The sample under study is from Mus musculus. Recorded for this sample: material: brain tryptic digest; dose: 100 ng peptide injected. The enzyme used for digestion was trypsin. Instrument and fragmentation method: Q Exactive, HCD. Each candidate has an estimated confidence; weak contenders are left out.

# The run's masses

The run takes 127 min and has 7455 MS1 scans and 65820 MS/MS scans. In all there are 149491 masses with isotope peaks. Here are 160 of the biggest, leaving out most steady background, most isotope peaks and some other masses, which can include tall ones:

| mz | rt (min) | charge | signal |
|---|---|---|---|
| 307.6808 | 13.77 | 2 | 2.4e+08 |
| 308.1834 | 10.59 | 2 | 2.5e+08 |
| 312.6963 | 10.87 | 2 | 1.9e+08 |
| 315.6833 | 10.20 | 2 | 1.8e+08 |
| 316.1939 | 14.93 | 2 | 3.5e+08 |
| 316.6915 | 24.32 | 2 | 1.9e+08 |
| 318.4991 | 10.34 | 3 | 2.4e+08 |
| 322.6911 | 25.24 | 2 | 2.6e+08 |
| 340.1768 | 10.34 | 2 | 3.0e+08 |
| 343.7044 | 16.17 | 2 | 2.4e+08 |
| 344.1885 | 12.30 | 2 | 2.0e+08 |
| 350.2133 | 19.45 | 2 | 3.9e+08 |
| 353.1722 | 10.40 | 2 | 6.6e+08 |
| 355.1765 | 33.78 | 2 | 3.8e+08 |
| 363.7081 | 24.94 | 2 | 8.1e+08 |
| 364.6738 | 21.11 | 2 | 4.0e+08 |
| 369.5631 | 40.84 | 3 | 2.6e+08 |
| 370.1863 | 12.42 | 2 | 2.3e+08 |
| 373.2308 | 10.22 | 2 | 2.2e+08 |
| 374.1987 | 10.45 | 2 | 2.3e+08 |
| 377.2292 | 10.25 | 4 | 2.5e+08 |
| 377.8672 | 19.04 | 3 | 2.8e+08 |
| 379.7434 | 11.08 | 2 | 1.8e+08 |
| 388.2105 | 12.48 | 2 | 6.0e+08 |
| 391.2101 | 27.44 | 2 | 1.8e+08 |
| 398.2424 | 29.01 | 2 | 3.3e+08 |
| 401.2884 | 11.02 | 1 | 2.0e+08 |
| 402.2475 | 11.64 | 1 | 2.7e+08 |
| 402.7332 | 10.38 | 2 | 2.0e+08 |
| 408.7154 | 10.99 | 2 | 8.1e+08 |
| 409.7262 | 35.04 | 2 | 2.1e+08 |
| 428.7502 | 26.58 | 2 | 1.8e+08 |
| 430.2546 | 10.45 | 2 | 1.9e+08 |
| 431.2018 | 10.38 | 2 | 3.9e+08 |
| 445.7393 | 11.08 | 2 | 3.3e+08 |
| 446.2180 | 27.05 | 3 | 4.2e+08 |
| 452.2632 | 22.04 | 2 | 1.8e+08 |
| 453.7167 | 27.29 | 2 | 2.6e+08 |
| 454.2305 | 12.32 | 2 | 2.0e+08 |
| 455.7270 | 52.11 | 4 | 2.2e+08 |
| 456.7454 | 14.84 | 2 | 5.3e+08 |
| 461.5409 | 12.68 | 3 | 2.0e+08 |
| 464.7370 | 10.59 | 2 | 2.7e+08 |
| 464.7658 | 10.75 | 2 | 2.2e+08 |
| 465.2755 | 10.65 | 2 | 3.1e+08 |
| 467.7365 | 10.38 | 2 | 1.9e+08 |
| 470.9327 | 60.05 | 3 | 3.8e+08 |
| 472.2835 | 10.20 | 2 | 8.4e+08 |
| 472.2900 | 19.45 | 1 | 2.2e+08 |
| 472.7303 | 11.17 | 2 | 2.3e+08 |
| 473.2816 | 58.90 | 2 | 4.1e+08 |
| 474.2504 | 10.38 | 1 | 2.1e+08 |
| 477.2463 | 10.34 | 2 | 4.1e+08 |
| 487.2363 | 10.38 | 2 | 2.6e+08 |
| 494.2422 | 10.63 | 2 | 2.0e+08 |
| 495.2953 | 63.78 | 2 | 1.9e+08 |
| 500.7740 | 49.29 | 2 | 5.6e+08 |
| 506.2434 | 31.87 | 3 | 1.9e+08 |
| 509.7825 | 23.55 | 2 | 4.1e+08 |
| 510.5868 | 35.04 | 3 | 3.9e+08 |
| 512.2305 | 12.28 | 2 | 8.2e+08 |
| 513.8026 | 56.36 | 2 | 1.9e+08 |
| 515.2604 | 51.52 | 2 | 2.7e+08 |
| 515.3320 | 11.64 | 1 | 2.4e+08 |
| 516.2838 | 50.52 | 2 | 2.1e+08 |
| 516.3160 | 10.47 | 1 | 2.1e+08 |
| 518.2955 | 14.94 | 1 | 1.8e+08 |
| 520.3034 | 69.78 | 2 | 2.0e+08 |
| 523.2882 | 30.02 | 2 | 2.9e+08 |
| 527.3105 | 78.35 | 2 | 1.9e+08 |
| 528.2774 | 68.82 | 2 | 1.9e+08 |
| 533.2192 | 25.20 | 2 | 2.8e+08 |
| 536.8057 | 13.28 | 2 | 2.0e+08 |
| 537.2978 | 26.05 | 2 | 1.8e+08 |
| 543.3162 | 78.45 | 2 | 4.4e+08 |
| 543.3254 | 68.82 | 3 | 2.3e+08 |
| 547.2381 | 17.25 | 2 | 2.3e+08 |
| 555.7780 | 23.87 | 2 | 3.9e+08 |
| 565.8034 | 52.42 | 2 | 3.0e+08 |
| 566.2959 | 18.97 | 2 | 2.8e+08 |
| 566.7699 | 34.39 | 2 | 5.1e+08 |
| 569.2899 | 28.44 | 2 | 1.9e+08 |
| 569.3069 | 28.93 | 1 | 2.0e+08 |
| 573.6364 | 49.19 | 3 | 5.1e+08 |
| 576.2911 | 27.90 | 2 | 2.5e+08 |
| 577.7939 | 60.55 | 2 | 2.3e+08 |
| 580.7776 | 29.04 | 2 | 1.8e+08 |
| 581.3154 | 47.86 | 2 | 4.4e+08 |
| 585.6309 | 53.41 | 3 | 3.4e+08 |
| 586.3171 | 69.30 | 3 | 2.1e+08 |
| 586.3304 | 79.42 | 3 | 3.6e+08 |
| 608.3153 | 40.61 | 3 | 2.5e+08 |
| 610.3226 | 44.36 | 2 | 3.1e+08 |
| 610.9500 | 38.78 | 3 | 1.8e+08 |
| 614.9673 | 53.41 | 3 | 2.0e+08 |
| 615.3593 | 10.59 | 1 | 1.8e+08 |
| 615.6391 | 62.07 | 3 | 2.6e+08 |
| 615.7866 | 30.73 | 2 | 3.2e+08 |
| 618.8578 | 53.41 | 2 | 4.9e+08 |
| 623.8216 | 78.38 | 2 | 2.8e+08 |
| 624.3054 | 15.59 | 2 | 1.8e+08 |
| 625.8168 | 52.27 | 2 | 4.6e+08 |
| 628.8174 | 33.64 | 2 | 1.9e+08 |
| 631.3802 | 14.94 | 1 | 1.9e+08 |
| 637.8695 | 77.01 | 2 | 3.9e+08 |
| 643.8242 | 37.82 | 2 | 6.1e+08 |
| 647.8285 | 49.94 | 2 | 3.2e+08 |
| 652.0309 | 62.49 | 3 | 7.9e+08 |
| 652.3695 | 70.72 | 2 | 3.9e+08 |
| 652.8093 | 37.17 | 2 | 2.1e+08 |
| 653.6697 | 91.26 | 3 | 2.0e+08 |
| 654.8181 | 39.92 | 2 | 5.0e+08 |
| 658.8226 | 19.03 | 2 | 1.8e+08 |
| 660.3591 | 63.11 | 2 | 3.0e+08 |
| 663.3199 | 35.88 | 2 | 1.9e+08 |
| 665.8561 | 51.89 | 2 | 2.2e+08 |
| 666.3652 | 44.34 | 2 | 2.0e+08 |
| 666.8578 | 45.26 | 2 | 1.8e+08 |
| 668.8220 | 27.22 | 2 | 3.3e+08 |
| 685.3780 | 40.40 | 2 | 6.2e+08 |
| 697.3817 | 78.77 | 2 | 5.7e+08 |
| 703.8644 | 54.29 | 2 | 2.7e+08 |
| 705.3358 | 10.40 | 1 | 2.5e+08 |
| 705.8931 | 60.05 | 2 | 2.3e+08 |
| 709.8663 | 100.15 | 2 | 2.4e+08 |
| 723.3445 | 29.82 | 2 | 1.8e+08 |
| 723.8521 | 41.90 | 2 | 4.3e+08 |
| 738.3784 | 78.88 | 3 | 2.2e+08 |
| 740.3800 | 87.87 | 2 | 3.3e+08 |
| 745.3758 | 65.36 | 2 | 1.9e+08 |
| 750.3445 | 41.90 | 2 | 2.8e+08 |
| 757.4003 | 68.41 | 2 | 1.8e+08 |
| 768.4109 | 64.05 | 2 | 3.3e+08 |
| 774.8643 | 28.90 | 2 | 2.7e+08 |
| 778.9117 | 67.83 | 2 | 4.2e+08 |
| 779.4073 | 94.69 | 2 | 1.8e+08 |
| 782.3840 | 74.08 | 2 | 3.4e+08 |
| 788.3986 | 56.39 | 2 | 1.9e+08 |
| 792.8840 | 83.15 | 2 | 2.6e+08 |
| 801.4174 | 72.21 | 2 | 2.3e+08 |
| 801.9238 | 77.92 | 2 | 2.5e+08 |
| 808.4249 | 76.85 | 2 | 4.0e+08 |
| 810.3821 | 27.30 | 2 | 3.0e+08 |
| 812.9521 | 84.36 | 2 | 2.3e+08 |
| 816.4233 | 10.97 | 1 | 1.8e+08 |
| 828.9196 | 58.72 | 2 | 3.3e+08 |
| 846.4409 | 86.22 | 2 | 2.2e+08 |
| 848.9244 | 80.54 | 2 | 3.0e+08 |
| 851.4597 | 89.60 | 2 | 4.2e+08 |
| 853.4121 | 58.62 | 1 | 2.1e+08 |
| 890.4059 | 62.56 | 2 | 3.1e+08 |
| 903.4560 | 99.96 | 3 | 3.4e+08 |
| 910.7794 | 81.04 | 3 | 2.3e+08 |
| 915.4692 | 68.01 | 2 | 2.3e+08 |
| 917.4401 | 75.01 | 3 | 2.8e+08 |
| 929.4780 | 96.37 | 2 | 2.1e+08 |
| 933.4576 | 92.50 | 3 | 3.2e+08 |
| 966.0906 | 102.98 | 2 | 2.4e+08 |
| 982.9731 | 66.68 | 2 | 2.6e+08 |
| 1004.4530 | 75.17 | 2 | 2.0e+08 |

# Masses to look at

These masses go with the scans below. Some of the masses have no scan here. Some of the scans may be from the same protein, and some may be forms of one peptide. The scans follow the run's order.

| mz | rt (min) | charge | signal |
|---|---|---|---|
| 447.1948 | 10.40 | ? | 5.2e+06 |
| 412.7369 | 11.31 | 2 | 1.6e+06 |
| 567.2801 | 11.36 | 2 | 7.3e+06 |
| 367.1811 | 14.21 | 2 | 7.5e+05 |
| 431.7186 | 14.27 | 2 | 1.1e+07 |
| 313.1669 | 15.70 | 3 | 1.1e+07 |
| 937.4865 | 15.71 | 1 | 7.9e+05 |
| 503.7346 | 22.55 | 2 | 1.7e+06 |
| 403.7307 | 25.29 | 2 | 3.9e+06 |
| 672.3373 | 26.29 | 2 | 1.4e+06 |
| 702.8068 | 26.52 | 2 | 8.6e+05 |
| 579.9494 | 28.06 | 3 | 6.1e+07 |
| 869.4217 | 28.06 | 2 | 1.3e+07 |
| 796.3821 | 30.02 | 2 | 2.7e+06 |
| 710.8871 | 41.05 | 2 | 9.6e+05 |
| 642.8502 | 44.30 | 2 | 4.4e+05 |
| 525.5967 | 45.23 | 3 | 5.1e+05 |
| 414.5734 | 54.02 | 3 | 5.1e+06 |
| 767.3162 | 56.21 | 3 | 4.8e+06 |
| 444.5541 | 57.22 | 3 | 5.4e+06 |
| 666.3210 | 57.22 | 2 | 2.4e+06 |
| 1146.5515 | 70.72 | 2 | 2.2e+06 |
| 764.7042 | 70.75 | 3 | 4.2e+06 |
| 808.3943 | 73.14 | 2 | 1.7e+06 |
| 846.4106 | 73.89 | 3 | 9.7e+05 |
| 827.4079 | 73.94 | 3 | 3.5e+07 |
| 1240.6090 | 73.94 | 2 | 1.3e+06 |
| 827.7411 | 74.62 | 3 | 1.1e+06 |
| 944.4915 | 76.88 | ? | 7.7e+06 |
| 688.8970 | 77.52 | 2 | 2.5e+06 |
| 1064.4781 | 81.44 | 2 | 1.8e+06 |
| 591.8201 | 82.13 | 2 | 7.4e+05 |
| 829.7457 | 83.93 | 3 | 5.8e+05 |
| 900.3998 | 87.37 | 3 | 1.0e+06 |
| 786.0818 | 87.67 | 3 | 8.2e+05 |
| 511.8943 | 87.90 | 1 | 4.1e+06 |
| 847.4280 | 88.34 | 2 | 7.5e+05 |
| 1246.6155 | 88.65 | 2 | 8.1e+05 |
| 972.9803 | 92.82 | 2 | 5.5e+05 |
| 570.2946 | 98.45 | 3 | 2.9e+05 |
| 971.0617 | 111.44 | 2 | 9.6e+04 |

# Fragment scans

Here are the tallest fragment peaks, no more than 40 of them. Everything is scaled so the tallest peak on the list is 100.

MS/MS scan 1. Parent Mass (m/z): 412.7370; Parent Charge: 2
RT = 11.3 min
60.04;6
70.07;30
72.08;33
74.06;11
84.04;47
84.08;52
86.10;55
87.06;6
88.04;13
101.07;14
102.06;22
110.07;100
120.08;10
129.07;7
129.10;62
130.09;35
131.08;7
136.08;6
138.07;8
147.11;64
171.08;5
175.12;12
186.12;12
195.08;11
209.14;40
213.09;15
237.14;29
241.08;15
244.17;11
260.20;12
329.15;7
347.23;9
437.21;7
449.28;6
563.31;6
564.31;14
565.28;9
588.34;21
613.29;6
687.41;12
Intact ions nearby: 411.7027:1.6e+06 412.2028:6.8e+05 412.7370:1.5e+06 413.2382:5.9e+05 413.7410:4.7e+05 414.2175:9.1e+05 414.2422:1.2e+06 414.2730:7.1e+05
Sequences that fit:
1) HVAEQLK (firm)
Protein: Adenylate cyclase type 9 (Adcy9, P51830)
Matched peaks: immonium H (110.07) | y1 (147.11) | y1-18 (129.10) | immonium L/I (86.10) | immonium K-17 (84.08) | immonium E-18 (84.04) | a2 (209.14) | y1-17 (130.09) | immonium V (72.08) | b2 (237.14) | immonium E (102.06) | y5 (588.34) | immonium Q (101.07) | y6 (687.41) | y2 (260.20) | b5 (565.28) | AEQ internal (329.15) | b4 (437.21)

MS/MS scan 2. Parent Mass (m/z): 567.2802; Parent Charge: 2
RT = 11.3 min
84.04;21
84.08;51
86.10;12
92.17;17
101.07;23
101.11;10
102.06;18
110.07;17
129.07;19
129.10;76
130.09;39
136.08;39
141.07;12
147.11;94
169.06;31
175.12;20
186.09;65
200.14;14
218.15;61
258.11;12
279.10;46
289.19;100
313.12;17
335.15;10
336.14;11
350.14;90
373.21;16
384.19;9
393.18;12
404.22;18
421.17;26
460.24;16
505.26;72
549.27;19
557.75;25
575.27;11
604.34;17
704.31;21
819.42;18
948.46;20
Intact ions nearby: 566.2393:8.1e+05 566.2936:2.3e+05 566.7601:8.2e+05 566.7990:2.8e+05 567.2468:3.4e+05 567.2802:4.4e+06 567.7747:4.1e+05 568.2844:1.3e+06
Sequences that fit:
1) GQESQVPSSSK (firm)
Protein: Protein phosphatase 1 regulatory subunit 12C (Ppp1r12c, Q3UMT1)
Matched peaks: y1 (147.11) | y1-18 (129.10) | y5 (505.26) | b2 (186.09) | immonium K-17 (84.08) | y1-17 (130.09) | b2-17 (169.06) | immonium Q (101.07) | immonium E-18 (84.04) | y9 (948.46) | y8 (819.42) | immonium E (102.06) | y6 (604.34) | immonium K (101.11)

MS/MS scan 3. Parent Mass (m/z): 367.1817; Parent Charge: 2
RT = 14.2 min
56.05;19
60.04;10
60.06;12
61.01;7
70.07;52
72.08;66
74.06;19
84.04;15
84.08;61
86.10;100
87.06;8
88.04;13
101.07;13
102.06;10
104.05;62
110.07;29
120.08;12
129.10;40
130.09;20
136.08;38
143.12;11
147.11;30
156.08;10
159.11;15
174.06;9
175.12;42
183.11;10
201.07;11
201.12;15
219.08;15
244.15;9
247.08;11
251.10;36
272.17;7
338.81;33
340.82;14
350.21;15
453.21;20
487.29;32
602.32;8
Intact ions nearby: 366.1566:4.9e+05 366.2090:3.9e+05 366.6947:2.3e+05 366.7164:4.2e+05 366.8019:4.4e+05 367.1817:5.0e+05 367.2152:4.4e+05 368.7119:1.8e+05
Sequences that fit:
1) MDPSGVK (good)
Protein: Spectrin alpha chain, non-erythrocytic 1 (Sptan1, P16546)
Matched peaks: immonium V (72.08) | immonium M (104.05) | immonium K-17 (84.08) | immonium P (70.07) | y1-18 (129.10) | y5 (487.29) | y1 (147.11) | y1-17 (130.09) | a2 (219.08) | immonium D (88.04) | b2 (247.08) | immonium S (60.04) | y5(2+) (244.15) | y6 (602.32)

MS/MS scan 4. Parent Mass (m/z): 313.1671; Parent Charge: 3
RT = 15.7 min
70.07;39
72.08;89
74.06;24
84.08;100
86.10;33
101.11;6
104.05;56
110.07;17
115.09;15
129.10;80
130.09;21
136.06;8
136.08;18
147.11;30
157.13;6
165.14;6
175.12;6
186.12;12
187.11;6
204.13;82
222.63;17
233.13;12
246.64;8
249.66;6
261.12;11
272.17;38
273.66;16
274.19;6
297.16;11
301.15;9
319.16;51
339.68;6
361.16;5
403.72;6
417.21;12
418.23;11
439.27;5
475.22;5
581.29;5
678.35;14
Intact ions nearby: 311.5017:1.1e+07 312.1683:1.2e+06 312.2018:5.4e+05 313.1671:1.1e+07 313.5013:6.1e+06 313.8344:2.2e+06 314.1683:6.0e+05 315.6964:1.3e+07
Sequences that fit:
1) MKPYVDGK (firm)
Protein: Spectrin alpha chain, non-erythrocytic 1 (Sptan1, P16546)
Matched peaks: immonium K-17 (84.08) | immonium V (72.08) | y2 (204.13) | y1-18 (129.10) | immonium M (104.05) | y3 (319.16) | immonium P (70.07) | y1 (147.11) | y1(2+) (74.06) | y1-17 (130.09) | immonium Y (136.08) | y6 (678.35) | y2-18 (186.12) | PY-28 internal (233.13) | y4 (418.23) | PY internal (261.12) | y3-18 (301.15) | y7(2+) (403.72) | y2-17 (187.11) | immonium K (101.11) | y6(2+) (339.68) | y5 (581.29) | PYVD internal (475.22)

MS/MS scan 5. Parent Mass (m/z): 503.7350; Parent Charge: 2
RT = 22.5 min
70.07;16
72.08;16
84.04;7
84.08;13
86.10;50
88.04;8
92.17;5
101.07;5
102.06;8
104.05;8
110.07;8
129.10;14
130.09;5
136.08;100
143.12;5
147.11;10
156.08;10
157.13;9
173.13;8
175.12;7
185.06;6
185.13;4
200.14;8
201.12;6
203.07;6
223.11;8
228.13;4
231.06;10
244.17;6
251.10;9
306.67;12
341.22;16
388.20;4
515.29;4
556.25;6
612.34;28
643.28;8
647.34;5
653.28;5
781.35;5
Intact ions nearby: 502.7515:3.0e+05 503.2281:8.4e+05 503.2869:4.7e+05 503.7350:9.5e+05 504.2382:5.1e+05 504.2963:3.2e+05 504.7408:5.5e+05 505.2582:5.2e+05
Sequences that fit:
1) DDYPSSPPK at M+1 (good)
Protein: SUMO-conjugating enzyme UBC9 (Ube2i, P63280)
Matched peaks: immonium Y (136.08) | y6 (612.34) | y3 (341.22) | immonium P (70.07) | y1-18 (129.10) | immonium K-17 (84.08) | y6(2+) (306.67) | b2 (231.06) | y1 (147.11) | a1 (88.04) | y2 (244.17) | a2 (203.07) | y1-17 (130.09) | y5 (515.29) | y7(2+) (388.20)

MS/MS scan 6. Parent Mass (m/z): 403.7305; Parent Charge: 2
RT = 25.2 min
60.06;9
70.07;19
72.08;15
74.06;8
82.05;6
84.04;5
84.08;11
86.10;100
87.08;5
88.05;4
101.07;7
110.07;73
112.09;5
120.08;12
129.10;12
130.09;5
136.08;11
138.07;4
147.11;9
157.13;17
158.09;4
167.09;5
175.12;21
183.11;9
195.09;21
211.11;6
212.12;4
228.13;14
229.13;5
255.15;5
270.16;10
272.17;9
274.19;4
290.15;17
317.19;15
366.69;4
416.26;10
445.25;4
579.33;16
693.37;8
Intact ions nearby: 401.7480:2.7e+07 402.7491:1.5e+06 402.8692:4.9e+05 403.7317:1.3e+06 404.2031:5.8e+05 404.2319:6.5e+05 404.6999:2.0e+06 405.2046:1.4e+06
Sequences that fit:
1) LNYVAAR (firm)
Protein: Catenin alpha-2 (Ctnna2, Q61301)
Matched peaks: immonium L/I (86.10) | y1 (175.12) | y5 (579.33) | y3 (317.19) | immonium V (72.08) | b2 (228.13) | immonium Y (136.08) | y4 (416.26) | y6 (693.37) | b2-17 (211.11) | immonium R-17 (112.09) | y2-17 (229.13) | y1-17 (158.09)

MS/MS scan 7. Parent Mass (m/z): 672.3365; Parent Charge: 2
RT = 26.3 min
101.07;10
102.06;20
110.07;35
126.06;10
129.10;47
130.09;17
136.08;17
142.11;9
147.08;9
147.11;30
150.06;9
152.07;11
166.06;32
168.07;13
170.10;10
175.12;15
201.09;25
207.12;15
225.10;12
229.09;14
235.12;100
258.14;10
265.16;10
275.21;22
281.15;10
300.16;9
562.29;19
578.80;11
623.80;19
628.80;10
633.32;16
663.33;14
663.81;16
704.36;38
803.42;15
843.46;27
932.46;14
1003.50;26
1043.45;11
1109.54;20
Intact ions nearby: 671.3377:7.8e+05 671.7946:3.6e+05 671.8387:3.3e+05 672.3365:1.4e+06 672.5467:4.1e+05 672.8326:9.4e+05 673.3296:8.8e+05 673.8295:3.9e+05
Sequences that fit: unidentified

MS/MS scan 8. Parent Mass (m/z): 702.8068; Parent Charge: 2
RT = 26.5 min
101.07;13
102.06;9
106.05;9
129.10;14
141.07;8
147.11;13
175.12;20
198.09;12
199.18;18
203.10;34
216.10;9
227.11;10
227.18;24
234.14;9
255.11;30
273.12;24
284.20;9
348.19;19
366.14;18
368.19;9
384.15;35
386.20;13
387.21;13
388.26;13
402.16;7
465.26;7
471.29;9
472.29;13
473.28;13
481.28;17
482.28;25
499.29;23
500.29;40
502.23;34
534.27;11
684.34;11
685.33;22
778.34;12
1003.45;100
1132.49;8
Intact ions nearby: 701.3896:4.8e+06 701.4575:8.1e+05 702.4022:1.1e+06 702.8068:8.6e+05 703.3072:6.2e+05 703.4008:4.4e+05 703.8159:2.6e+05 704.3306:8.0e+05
Sequences that fit:
1) GGGTEPQDEWGGSK (firm)
Protein: Neurabin-1 (Ppp1r9a, H3BJD6)
Matched peaks: y9 (1003.45) | b5-18 (384.15) | y9(2+) (502.23) | b4-18 (255.11) | b4 (273.12) | y4 (348.19) | y1-18 (129.10) | immonium Q (101.07) | y1 (147.11) | GGT-18 internal (198.09) | y7 (778.34) | y5 (534.27) | GGT internal (216.10) | immonium E (102.06) | y2 (234.14) | y10 (1132.49) | b5 (402.16)

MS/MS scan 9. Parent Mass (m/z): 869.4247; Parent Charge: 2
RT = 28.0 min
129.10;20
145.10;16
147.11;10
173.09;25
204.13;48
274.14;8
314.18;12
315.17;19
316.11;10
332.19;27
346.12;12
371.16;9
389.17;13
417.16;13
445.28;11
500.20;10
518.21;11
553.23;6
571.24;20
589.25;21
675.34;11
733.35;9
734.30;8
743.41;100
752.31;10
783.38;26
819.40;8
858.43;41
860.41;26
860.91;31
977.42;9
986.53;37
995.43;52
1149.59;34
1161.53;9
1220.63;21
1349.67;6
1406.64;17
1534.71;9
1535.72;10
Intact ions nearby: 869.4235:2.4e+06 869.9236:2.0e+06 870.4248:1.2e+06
Sequences that fit:
1) TATDEAYKDPSNLQGK (firm)
Protein: Spectrin alpha chain, non-erythrocytic 1 (Sptan1, P16546)
Matched peaks: y7 (743.41) | b9 (995.43) | y2 (204.13) | y8 (858.43) | y9 (986.53) | y10 (1149.59) | precursor-17(2+) (860.91) | y3 (332.19) | precursor-18(2+) (860.41) | y14(2+) (783.38) | b2 (173.09) | y11 (1220.63) | b6 (589.25) | b6-18 (571.24) | y1-18 (129.10) | y3-17 (315.17) | b13 (1406.64) | a2 (145.10) | b4 (389.17) | ATDE internal (417.16) | y3-18 (314.18) | TDE internal (346.12) | b5 (518.21) | y12(2+) (675.34) | y4 (445.28) | b14 M+1 (1535.72) | DEA internal (316.11) | b5-18 (500.20) | y1 (147.11) | b7 (752.31) | b9-18 (977.42) | b14 (1534.71) | b4-18 (371.16) | b7-18 (734.30) | b3 (274.14) | y12 (1349.67)

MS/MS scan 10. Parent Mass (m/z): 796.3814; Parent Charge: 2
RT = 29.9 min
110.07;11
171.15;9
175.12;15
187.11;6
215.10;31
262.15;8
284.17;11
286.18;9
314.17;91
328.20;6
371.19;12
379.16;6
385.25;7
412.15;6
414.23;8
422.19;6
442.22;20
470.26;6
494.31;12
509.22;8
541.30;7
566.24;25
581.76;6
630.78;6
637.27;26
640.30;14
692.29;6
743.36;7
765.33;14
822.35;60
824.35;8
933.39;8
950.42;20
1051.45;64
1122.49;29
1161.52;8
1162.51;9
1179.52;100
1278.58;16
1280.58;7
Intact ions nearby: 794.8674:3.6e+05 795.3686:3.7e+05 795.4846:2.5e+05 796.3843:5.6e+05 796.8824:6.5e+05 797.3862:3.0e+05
Sequences that fit:
1) VDVVGATQGQAGSC(cam)SR (firm)
Protein: Eukaryotic translation initiation factor 4B (Eif4b, Q8BGD9)
Matched peaks: y12 (1179.52) | b3 (314.17) | y10 (1051.45) | y8 (822.35) | b2 (215.10) | y11 (1122.49) | y6 (637.27) | y5 (566.24) | y9 (950.42) | y13 (1278.58) | y1 (175.12) | y7 (765.33) | DVVG internal (371.19) | y12-17 (1162.51) | a3 (286.18) | y9-17 (933.39) | y4 (509.22) | y12-18 (1161.52) | y2 (262.15) | b6 (541.30) | y13-18(2+) (630.78) | a2 (187.11) | y12-17(2+) (581.76) | b5 (470.26) | y3 (422.19)

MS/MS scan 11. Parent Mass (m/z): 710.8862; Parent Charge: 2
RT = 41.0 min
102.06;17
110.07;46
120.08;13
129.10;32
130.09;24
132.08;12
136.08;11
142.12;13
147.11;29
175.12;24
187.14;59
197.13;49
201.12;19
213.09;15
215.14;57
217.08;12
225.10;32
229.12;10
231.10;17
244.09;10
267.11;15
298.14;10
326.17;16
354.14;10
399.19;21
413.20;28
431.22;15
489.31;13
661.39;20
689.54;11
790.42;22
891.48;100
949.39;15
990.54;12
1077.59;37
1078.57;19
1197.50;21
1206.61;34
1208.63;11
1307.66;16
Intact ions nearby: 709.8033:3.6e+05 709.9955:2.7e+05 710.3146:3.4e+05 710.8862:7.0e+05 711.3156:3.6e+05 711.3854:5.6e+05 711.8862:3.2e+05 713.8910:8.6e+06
Sequences that fit:
1) ITESVTETAQTIK (firm)
Protein: Synapse-associated protein 1 (Syap1, Q9D5V6)
Matched peaks: y8 (891.48) | a2 (187.14) | b2 (215.14) | b2-18 (197.13) | y10 (1077.59) | y11 (1206.61) | y1-18 (129.10) | y1 (147.11) | b4-18 (413.20) | y1-17 (130.09) | y7 (790.42) | y6 (661.39) | VT internal (201.12) | TE internal (231.10) | immonium E (102.06) | y12 (1307.66) | b3-18 (326.17) | TE-18 internal (213.09) | b4 (431.22) | y4 (489.31) | ES internal (217.08) | y9 (990.54)

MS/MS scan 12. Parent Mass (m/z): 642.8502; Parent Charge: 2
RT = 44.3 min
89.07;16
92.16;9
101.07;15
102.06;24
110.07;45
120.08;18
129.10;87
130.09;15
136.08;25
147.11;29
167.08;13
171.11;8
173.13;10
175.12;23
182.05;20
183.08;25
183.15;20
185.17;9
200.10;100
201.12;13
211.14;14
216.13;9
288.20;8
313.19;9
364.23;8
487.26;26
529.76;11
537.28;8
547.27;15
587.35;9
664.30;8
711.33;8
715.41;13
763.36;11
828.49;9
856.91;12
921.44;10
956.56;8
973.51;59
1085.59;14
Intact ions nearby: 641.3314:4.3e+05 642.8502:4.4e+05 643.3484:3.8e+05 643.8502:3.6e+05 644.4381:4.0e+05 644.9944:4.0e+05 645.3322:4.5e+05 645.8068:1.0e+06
Sequences that fit:
1) AQEQLQAEVLR (firm)
Protein: Janus kinase and microtubule interacting protein 2 (Jakmip2, D3YXK0)
Matched peaks: b2 (200.10) | b2-17 (183.08) | immonium E (102.06) | y1 (175.12) | immonium Q (101.07) | y9 (1085.59) | y6 (715.41) | LQA internal (313.19) | y7 (828.49) | y5 (587.35) | y2 (288.20) | y8 (956.56)

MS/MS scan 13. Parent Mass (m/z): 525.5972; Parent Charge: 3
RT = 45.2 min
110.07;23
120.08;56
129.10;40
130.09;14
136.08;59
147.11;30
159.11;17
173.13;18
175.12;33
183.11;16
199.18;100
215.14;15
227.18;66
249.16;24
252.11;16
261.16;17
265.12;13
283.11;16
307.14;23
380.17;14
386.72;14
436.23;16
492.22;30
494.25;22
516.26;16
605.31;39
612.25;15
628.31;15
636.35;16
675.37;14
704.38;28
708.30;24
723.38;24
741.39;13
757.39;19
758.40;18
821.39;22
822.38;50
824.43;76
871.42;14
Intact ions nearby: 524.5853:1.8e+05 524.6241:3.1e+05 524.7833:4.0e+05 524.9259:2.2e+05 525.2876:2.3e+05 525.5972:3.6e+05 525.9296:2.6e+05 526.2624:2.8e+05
Sequences that fit:
1) NHQYSLQVLANC(cam)K (firm)
Protein: Ras-specific guanine nucleotide-releasing factor 2 (Rasgrf2, P70392)
Matched peaks: immonium Y (136.08) | y1-18 (129.10) | y5 (605.31) | y4 (492.22) | y1 (147.11) | y6 (704.38) | immonium H (110.07) | y2 (307.14) | b2 (252.11) | b5-18 (612.25) | b7 (871.42) | y1-17 (130.09) | b3 (380.17)

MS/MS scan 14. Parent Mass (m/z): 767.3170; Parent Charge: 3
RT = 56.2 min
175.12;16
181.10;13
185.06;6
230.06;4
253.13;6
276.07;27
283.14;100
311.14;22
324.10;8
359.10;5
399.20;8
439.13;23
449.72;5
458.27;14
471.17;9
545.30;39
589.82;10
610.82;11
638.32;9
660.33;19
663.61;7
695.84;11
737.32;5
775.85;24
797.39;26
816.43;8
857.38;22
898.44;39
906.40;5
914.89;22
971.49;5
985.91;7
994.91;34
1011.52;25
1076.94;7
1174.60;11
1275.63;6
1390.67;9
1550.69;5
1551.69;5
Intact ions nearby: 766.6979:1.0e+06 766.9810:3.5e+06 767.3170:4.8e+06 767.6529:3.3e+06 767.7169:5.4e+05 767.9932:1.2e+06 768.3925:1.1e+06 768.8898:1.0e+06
Sequences that fit: no reliable match

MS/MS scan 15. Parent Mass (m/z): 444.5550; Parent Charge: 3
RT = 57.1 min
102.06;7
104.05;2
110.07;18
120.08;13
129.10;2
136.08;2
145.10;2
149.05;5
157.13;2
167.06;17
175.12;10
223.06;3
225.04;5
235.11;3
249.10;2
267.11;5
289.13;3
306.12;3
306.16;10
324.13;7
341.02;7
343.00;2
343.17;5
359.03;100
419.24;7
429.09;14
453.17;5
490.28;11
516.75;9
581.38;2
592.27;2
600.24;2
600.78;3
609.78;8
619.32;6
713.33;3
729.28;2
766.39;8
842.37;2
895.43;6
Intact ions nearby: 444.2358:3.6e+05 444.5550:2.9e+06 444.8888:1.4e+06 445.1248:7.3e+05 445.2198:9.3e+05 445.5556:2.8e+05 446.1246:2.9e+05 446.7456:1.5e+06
Sequences that fit:
1) LGEHEFEALMR (firm)
Protein: Beta-adducin (Add2, Q9QYB8)
Matched peaks: immonium H (110.07) | immonium F (120.08) | y4 (490.28) | y2 (306.16) | y1 (175.12) | y8(2+) (516.75) | y6 (766.39) | y10(2+) (609.78) | y3 (419.24) | GEH internal (324.13) | immonium E (102.06) | y7 (895.43) | y5 (619.32) | GEHE internal (453.17) | GEH-18 internal (306.12) | y2-17 (289.13) | y10-18(2+) (600.78) | b6 (713.33) | b7 (842.37) | immonium M (104.05)

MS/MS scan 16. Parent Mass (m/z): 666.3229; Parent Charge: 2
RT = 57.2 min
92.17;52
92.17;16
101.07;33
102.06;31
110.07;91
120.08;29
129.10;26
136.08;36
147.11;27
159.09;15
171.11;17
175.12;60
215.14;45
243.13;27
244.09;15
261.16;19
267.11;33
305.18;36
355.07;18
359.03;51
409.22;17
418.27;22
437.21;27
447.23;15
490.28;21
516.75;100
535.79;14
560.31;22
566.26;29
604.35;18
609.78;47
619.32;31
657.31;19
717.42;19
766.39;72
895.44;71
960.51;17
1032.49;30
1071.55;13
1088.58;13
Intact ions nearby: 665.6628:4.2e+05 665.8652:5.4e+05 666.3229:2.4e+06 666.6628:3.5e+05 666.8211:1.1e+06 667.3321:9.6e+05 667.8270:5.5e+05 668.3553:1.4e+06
Same neutral mass as scan 15, in a different charge state and at about the same time. The peaks in common include scan 15's y1, y4, y5, y6, y7, y8(2+) and y10(2+).
Sequences that fit:
1) LGEHEFEALMR (firm)
Protein: Beta-adducin (Add2, Q9QYB8)
Matched peaks: y8(2+) (516.75) | immonium H (110.07) | y6 (766.39) | y7 (895.44) | y1 (175.12) | y10(2+) (609.78) | EH internal (267.11) | immonium E (102.06) | y5 (619.32) | y8 (1032.49) | immonium F (120.08) | b5 (566.26) | b4 (437.21) | y4 (490.28) | precursor-18(2+) (657.31) | b2 (171.11) | a4 (409.22)
Another precursor seems to contribute: LEQDQLWIGTK/2 at m/z 665.86, with y1 (147.11) | b2 (243.13) | y3 (305.18) | y4 (418.27) | y5 (604.35) | y8 (960.51) | y9 (1088.58)

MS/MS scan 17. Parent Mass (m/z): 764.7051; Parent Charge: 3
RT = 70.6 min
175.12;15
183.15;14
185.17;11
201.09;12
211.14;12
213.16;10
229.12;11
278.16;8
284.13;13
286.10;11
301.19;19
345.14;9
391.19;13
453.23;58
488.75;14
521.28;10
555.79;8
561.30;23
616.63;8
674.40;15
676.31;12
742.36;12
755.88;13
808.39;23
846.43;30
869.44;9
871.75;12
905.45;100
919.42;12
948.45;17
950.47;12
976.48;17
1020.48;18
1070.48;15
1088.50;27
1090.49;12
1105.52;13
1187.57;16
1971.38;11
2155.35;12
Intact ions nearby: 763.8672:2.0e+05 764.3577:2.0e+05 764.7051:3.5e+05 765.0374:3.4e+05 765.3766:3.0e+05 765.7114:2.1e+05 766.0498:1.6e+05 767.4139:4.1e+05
Sequences that fit:
1) GLGAAEFGGAAGEVEAPGETFAQR (good)
Protein: Polymerase (RNA) II (DNA directed) polypeptide M (Polr2m, A0A3B2WBC6)
Matched peaks: y8 (905.45) | y8(2+) (453.23) | b13 (1088.50) | y7 (808.39) | y9 (976.48) | b14 (1187.57) | y1 (175.12) | b13-18 (1070.48) | y9(2+) (488.75) | y10 (1105.52) | PGE internal (284.13) | b9-18 (742.36) | AE internal (201.09) | EV internal (229.12) | y4 (521.28)

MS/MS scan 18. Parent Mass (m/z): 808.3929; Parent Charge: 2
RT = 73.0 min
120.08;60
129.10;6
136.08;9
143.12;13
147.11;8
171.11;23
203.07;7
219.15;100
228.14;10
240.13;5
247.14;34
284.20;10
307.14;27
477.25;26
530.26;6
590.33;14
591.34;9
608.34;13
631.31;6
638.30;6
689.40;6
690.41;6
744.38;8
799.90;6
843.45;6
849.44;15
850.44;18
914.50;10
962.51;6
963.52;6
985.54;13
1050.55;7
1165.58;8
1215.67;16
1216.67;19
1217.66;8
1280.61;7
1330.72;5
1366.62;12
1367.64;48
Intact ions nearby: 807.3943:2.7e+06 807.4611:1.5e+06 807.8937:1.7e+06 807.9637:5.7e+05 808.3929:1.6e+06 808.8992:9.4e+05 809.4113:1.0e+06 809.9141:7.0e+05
Sequences that fit:
1) (pyro)-QGDM(ox)SLAAVLTPEER (good)
Protein: EPM2A-interacting protein 1 (Epm2aip1, Q8VEH5)
Matched peaks: y9 (985.54) | y8 (914.50) | y6 (744.38) | y7 (843.45) | y4 (530.26) | y5 (631.31)

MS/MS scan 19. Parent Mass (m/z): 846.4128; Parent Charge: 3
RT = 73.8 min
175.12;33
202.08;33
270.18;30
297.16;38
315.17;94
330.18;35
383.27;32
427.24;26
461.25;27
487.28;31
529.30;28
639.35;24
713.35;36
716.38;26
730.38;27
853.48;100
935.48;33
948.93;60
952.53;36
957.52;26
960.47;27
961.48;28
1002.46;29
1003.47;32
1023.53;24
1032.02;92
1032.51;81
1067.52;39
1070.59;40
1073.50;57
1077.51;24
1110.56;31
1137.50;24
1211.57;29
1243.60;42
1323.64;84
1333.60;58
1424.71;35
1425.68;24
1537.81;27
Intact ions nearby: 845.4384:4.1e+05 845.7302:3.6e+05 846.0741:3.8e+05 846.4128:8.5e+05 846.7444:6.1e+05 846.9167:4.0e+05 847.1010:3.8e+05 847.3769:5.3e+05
Sequences that fit:
1) NSLC(cam)PSGGNILTPLLQQDC(cam)H(cam)QK (tentative)
Protein: CD81 antigen (Cd81, P35762), if the peptide is right
Matched peaks: b3 (315.17) | y18(2+) (1032.02) | y10 (1323.64) | b3-18 (297.16) | b14 (1424.71) | b2 (202.08) | b15 (1537.81) | y18-17(2+) (1023.53)

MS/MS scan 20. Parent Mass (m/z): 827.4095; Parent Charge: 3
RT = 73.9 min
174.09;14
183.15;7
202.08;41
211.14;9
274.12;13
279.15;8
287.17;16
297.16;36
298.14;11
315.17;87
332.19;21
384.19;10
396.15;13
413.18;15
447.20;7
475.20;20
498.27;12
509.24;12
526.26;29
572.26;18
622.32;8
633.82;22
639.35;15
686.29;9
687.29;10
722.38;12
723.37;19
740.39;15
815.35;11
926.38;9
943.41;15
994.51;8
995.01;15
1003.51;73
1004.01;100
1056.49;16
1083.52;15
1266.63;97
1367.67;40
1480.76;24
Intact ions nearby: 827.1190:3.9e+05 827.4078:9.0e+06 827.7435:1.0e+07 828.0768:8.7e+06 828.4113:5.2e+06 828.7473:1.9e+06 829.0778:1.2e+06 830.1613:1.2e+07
Sequences that fit:
1) NSLC(cam)PSGGNILTPLLQQDC(cam)HQK (firm)
Protein: CD81 antigen (Cd81, P35762)
Matched peaks: y18(2+) M+1 (1004.01) | y10 (1266.63) | b3 (315.17) | y18(2+) (1003.51) | b2 (202.08) | y11 (1367.67) | b3-18 (297.16) | PSGGNI internal (526.26) | y12 (1480.76) | y10(2+) (633.82) | b4 (475.20) | y4 (572.26) | a3 (287.17) | y8 (1056.49) | PSGGN internal (413.18) | y7 (943.41) | y19(2+) (1083.52) | y18-18(2+) M+1 (995.01) | a2 (174.09) | LC(cam) internal (274.12) | b3-17 (298.14) | y6 (815.35) | y5 (687.29) | y7-17 (926.38) | PL internal (211.14) | y18-18(2+) (994.51) | a4 (447.20) | PL-28 internal (183.15)

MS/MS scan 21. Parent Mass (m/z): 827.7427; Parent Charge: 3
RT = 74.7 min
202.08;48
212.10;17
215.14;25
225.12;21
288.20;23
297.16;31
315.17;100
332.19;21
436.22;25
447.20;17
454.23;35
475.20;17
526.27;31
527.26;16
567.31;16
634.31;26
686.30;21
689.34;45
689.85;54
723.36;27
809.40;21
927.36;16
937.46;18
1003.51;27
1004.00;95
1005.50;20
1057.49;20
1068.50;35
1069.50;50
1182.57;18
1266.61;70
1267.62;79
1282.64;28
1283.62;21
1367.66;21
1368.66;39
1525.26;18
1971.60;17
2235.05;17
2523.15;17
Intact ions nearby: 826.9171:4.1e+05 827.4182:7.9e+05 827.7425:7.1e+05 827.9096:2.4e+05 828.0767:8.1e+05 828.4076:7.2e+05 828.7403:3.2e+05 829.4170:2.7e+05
Sequences that fit:
1) NSLC(cam)PSGGNILTPLLQQDC(cam)HQ(deam)K (tentative)
2) NSLC(cam)PSGGNILTPLLQQ(deam)DC(cam)HQK (speculative)
3) NSLC(cam)PSGGNILTPLLQ(deam)QDC(cam)HQK (speculative)
Same sequence; the site is what is uncertain.
Protein: CD81 antigen (Cd81, P35762)
Matched peaks (first sequence): b3 (315.17) | y18(2+) (1004.00) | y10 (1267.62) | b2 (202.08) | y11 (1368.66) | PSGGNI internal (526.27) | b3-18 (297.16) | y10(2+) (634.31) | y8 (1057.49) | a4 (447.20) | b4 (475.20) | y7-17 (927.36)

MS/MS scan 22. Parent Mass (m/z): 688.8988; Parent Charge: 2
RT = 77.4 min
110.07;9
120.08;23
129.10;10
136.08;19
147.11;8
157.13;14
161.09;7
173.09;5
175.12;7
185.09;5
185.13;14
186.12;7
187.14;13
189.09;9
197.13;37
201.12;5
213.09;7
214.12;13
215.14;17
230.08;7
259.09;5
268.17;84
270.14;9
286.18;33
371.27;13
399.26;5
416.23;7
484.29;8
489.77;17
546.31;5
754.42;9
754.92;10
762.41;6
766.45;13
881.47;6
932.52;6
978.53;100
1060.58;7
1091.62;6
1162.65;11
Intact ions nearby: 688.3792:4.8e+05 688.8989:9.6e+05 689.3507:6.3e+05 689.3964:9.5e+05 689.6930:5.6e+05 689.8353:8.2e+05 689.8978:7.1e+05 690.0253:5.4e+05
Sequences that fit:
1) LTALPDYTLTLR (firm)
Protein: Neuroligin-3 (Nlgn3, Q8BYM5)
Matched peaks: y8 (978.53) | b3-18 (268.17) | b2-18 (197.13) | b3 (286.18) | immonium Y (136.08) | b2 (215.14) | y8(2+) (489.77) | AL-28 internal (157.13) | AL internal (185.13) | a4 (371.27) | a2 (187.14) | y6 (766.45) | y10 (1162.65) | y1 (175.12) | PD internal (213.09) | y9 (1091.62) | y7 (881.47) | y9(2+) (546.31) | PD-28 internal (185.09) | b4 (399.26) | TA internal (173.09)

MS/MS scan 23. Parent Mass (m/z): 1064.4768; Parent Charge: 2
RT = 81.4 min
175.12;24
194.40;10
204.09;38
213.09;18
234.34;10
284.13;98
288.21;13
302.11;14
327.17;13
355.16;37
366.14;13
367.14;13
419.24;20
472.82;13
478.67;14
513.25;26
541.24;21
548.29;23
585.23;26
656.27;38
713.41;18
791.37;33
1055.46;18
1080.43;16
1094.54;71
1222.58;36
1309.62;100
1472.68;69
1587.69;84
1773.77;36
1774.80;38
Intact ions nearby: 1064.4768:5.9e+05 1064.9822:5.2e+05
Sequences that fit:
1) APDAWDYSQGFVNEEMIR (firm)
Protein: NADH-cytochrome b5 reductase 3 (Cyb5r3, Q9DCN2)
Matched peaks: y11 (1309.62) | b3 (284.13) | y13 (1587.69) | y9 (1094.54) | y12 (1472.68) | b6 (656.27) | b4 (355.16) | y14 (1773.77) | y10 (1222.58) | y6 (791.37) | PDAWD internal (585.23) | a5 (513.25) | y1 (175.12) | y4 (548.29) | b5 (541.24) | y3 (419.24) | precursor-18(2+) (1055.46) | PD internal (213.09) | WD internal (302.11) | y2 (288.21) | a4 (327.17)

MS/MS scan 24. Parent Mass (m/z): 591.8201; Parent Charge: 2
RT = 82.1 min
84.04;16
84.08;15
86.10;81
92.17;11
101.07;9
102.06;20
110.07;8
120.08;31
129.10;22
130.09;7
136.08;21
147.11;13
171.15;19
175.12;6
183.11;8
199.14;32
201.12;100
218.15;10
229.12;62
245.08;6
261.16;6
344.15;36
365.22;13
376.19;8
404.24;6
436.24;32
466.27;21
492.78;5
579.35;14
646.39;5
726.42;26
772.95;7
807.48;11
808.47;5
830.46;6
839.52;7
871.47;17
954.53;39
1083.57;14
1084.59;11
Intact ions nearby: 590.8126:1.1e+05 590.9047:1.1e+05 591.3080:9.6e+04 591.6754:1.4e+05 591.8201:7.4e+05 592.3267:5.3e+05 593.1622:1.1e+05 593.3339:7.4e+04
Sequences that fit:
1) VEDLFLTFAK (good)
Protein: Spectrin alpha chain, non-erythrocytic 1 (Sptan1, P16546)
Matched peaks: a2 (201.12) | immonium L/I (86.10) | b2 (229.12) | y8 (954.53) | b3 (344.15) | immonium F (120.08) | y6 (726.42) | y1-18 (129.10) | y4 (466.27) | immonium E (102.06) | immonium E-18 (84.04) | immonium K-17 (84.08) | y5 (579.35) | y9 (1083.57) | y1 (147.11) | y3 (365.22) | y2 (218.15) | DLF internal (376.19) | y1-17 (130.09) | ED internal (245.08) | LF internal (261.16)

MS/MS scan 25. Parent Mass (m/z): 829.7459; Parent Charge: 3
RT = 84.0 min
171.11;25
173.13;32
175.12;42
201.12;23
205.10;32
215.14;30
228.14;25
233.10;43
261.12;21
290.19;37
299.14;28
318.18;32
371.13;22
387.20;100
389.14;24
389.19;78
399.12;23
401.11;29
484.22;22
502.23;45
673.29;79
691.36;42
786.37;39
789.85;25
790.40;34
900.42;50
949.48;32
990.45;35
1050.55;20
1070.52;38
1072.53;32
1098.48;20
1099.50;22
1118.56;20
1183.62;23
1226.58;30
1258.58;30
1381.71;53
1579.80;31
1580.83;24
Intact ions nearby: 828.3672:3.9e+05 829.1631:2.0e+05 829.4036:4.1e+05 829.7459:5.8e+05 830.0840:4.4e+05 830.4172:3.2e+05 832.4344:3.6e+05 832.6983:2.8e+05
Sequences that fit:
1) TMSSIPYQPTPTLGLNLGNDPDR (firm)
Protein: Glutamate receptor ionotropic, delta-2 (Grid2, Q61625)
Matched peaks: y3 (387.20) | y6 (673.29) | y13 (1381.71) | y8 (900.42) | y4 (502.23) | b2 (233.10) | y13(2+) (691.36) | y1 (175.12) | y7 (786.37) | y10 (1070.52) | y15(2+) (790.40) | SI-28 internal (173.13) | a2 (205.10) | y15 (1579.80) | TL internal (215.14) | LN internal (228.14) | LG internal (171.11) | y11 (1183.62) | SI internal (201.12) | y4-18 (484.22) | PY internal (261.12)

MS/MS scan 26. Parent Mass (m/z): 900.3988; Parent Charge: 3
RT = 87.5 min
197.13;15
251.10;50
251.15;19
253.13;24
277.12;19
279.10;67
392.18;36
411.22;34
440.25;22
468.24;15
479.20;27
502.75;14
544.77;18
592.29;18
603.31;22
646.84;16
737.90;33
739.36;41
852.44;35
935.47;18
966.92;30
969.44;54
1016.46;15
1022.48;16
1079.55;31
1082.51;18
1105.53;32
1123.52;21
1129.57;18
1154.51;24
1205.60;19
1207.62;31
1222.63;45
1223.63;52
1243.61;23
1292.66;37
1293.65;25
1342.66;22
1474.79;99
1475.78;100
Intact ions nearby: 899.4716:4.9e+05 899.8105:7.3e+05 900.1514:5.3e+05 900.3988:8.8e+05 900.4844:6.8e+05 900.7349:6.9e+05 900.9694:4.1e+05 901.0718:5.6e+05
Sequences that fit:
1) DYIFEVM(ox)DC(cam)SMPLIGEHQVEDR (tentative)
2) DYIFEVMDC(cam)SM(ox)PLIGEHQVEDR (speculative)
Same sequence; the site is what is uncertain.
Protein: Synapsin-2 (Syn2, Q64332)
Matched peaks (first sequence): b2 (279.10) | y8 (969.44) | a2 (251.10) | y11 (1292.66) | b3 (392.18) | y16(2+) (966.92) | y19(2+) (1154.51) | y11(2+) (646.84) | y17(2+) (1016.46)
Another precursor seems to contribute: HLVTGQNANSTVPAVQNLLFLC(cam)GSR/3 at m/z 899.47, with b2 (251.15) | y4 (479.20) | y5 (592.29) | y6 (739.36) | y7 (852.44) | b12 (1222.63) | y13 (1474.79)

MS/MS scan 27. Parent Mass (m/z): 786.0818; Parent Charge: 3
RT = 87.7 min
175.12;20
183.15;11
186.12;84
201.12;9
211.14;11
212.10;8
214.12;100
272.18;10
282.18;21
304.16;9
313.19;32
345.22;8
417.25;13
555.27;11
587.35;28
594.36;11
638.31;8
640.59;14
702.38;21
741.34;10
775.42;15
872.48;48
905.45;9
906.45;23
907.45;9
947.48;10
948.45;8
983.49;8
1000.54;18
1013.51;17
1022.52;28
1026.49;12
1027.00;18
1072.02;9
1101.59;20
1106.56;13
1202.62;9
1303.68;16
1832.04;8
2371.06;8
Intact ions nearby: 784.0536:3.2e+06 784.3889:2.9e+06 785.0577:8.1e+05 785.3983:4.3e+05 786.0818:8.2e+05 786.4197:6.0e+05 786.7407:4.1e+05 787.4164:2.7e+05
Sequences that fit:
1) (cam)-GVVPLAGTDGETTTQGLDGLLER (fair)
Protein: Fructose-bisphosphate aldolase C (Aldoc, P05063), if the peptide is right
Matched peaks: b2 (214.12) | a2 (186.12) | y8 (872.48) | b3 (313.19) | y20(2+) (1022.52) | y5 (587.35) | PLA internal (282.18) | y6 (702.38) | y1 (175.12) | y10 (1101.59) | y9 (1000.54) | y20-18(2+) (1013.51) | y12 (1303.68) | y3 (417.25) | PL internal (211.14) | b6 (594.36) | PLAGTD internal (555.27) | PL-28 internal (183.15) | y2 (304.16) | y11 (1202.62)

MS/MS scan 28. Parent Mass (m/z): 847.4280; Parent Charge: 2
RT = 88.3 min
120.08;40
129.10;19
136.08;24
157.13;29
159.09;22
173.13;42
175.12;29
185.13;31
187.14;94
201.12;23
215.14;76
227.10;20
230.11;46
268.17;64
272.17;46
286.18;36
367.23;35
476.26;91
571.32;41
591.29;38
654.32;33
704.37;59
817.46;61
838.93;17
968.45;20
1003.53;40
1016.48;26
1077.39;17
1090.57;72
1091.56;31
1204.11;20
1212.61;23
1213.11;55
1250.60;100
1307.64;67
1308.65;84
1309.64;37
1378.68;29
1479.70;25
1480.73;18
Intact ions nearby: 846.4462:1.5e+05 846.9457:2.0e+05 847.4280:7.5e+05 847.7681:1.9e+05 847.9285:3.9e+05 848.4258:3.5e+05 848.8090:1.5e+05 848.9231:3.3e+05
Sequences that fit:
1) TLTQC(cam)SWLLDGFPR (firm)
Protein: GTP:AMP phosphotransferase AK3, mitochondrial (Ak3, Q9WTP7)
Matched peaks: y10 (1250.60) | a2 (187.14) | y4 (476.26) | b2 (215.14) | y9 (1090.57) | y7 (817.46) | y6 (704.37) | y2 (272.17) | TQ internal (230.11) | immonium F (120.08) | y8 (1003.53) | y5 (591.29) | y1 (175.12) | y12 (1479.70) | immonium W (159.09)

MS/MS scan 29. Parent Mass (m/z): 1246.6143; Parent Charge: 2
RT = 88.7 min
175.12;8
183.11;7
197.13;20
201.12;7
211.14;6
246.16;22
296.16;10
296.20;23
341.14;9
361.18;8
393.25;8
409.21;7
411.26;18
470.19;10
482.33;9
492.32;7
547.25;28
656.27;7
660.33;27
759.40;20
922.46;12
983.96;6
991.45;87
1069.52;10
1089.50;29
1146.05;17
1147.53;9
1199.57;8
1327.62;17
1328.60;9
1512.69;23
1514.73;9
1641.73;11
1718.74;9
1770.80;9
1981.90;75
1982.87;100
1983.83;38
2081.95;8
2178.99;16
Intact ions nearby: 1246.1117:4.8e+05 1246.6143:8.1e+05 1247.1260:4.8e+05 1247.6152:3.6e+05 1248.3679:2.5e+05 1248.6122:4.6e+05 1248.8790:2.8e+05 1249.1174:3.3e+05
Sequences that fit:
1) VTLPVPDQEGQEEFYVLGEDAR at M+1 (good)
Protein: UBX domain-containing protein 6 (Ubxn6, Q99PL6)
Matched peaks: y17(2+) (991.45) | y17 (1981.90) | y19(2+) (1089.50) | y5 (547.25) | y6 (660.33) | b3-18 (296.20) | y13 (1512.69) | y2 (246.16) | y7 (759.40) | PV internal (197.13) | b4 (411.26) | y20(2+) (1146.05) | y11 (1327.62) | y8 (922.46) | y14 (1641.73) | PDQE internal (470.19) | y9 (1069.52) | PDQ internal (341.14) | b4-18 (393.25) | y1 (175.12) | y3 (361.18) | b2 (201.12) | PVPD internal (409.21) | b2-18 (183.11) | b5-18 (492.32) | LP internal (211.14)

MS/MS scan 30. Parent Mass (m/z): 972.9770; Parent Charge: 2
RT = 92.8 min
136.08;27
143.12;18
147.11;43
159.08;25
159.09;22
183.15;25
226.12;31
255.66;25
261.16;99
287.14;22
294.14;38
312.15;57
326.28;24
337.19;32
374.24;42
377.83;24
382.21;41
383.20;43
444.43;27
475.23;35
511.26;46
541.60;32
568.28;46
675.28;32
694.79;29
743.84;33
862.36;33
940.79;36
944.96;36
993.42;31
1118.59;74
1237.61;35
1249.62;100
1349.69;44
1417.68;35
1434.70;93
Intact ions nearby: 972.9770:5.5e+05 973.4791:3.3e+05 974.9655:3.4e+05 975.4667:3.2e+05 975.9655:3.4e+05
Sequences that fit:
1) (pyro)-QLSAQGQMTQLC(cam)ELINK (firm)
Protein: COP9 signalosome complex subunit 3 (Cops3, O88543)
Matched peaks: y10 (1249.62) | y2 (261.16) | y12 (1434.70) | y9 (1118.59) | b3 (312.15) | b6 (568.28) | b5 (511.26) | y1 (147.11) | b4 (383.20) | y3 (374.24) | b3-18 (294.14) | y12-17 (1417.68) | SA internal (159.08) | SAQ internal (287.14)

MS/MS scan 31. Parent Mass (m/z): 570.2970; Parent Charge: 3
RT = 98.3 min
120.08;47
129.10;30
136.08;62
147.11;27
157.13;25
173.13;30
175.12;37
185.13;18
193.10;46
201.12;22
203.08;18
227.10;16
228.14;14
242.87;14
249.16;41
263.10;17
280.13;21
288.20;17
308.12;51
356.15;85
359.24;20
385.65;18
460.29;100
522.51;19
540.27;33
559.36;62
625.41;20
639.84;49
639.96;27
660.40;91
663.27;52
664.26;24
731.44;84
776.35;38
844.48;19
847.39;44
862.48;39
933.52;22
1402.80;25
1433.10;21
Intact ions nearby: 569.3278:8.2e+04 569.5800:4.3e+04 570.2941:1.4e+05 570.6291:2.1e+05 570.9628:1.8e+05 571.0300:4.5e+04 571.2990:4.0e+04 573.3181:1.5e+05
Sequences that fit:
1) (cam)-YSPEEIAMATVTALR (fair)
Protein: Fructose-bisphosphate aldolase C (Aldoc, P05063), if the peptide is right
Matched peaks: y4 (460.29) | PEE internal (356.15) | y7 (731.44) | immonium Y (136.08) | y5 (559.36) | b5 (663.27) | b2 (308.12) | a1 (193.10) | b7 (847.39) | y8 (862.48) | b6 (776.35) | y1 (175.12) | PEEIA internal (540.27) | TV-28 internal (173.13) | IA-28 internal (157.13) | y9 (933.52) | TV internal (201.12) | a2 (280.13) | y3 (359.24) | y8-18 (844.48) | IA internal (185.13) | AM internal (203.08) | y2 (288.20) | PE internal (227.10)

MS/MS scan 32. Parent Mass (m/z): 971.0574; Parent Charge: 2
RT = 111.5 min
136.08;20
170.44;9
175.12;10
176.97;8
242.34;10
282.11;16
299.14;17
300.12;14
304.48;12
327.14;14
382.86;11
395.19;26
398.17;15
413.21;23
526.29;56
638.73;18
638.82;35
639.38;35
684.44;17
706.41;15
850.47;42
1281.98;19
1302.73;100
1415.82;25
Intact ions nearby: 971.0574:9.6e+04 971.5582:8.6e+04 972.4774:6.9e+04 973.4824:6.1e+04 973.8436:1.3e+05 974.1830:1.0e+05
Sequences that fit:
1) DPSILIPELIPGVSYTVK (good)
Protein: Receptor-type tyrosine-protein phosphatase eta (Ptprj, Q64455)
Matched peaks: y12 (1302.73) | b5 (526.29) | y8 (850.47) | b6 (639.38) | b4-18 (395.19) | y13 (1415.82) | b4 (413.21) | immonium Y (136.08) | b3-18 (282.11) | b3 (300.12)

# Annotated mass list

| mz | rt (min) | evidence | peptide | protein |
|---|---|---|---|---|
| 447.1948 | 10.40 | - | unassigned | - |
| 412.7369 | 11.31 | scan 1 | HVAEQLK | Adcy9 |
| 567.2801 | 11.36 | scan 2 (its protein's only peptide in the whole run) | GQESQVPSSSK | Ppp1r12c (rests on one peptide) |
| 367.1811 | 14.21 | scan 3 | MDPSGVK | Sptan1 |
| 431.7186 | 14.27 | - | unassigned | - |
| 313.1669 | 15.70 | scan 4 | MKPYVDGK | Sptan1 |
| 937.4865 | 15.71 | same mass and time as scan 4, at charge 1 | MKPYVDGK | Sptan1 |
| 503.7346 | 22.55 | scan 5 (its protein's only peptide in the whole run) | DDYPSSPPK at M+1 | Ube2i (rests on one peptide) |
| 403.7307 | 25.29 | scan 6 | LNYVAAR | Ctnna2 |
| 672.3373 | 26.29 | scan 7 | unassigned | - |
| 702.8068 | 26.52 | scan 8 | GGGTEPQDEWGGSK | Ppp1r9a |
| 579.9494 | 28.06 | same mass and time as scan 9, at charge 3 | TATDEAYKDPSNLQGK | Sptan1 |
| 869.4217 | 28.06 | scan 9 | TATDEAYKDPSNLQGK | Sptan1 |
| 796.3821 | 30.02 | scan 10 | VDVVGATQGQAGSC(cam)SR | Eif4b |
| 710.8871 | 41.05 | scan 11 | ITESVTETAQTIK | Syap1 |
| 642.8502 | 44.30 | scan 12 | AQEQLQAEVLR | Jakmip2 |
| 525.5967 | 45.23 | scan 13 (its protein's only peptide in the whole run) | NHQYSLQVLANC(cam)K | Rasgrf2 (rests on one peptide) |
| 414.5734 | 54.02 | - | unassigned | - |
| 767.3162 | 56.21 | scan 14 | unassigned | - |
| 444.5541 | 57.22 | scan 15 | LGEHEFEALMR | Add2 |
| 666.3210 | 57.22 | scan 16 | LGEHEFEALMR | Add2 |
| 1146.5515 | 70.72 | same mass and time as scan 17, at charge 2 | GLGAAEFGGAAGEVEAPGETFAQR | Polr2m |
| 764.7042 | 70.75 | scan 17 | GLGAAEFGGAAGEVEAPGETFAQR | Polr2m |
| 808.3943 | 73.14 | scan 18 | (pyro)-QGDM(ox)SLAAVLTPEER | Epm2aip1 |
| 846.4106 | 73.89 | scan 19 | NSLC(cam)PSGGNILTPLLQQDC(cam)H(cam)QK (only a guess) | Cd81, if the peptide is right |
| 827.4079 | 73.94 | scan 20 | NSLC(cam)PSGGNILTPLLQQDC(cam)HQK | Cd81 |
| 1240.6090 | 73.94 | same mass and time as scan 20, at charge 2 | NSLC(cam)PSGGNILTPLLQQDC(cam)HQK | Cd81 |
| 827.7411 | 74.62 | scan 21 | NSLC(cam)PSGGNILTPLLQQDC(cam)HQ(deam)K (site uncertain) | Cd81 |
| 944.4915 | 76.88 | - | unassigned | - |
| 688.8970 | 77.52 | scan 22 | LTALPDYTLTLR | Nlgn3 |
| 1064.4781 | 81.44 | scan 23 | APDAWDYSQGFVNEEMIR | Cyb5r3 |
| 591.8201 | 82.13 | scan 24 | VEDLFLTFAK | Sptan1 |
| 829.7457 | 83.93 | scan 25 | TMSSIPYQPTPTLGLNLGNDPDR | Grid2 |
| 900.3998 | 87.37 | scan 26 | DYIFEVM(ox)DC(cam)SMPLIGEHQVEDR (site uncertain) | Syn2 |
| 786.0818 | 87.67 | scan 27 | (cam)-GVVPLAGTDGETTTQGLDGLLER (uncertain) | Aldoc, if the peptide is right |
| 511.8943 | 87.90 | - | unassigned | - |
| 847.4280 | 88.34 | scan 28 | TLTQC(cam)SWLLDGFPR | Ak3 |
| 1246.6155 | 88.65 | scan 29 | VTLPVPDQEGQEEFYVLGEDAR at M+1 | Ubxn6 |
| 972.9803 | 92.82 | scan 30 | (pyro)-QLSAQGQMTQLC(cam)ELINK | Cops3 |
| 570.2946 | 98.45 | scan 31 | (cam)-YSPEEIAMATVTALR (uncertain) | Aldoc, if the peptide is right |
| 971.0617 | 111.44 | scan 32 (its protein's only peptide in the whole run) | DPSILIPELIPGVSYTVK | Ptprj (rests on one peptide) |

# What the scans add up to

- Scans 3, 4, 9 and 24: 4 peptides of Spectrin alpha chain, non-erythrocytic 1 (Sptan1, P16546). These scans cover residues 1-7, 595-610, 2089-2098 and 2445-2452 of its 2472 residues.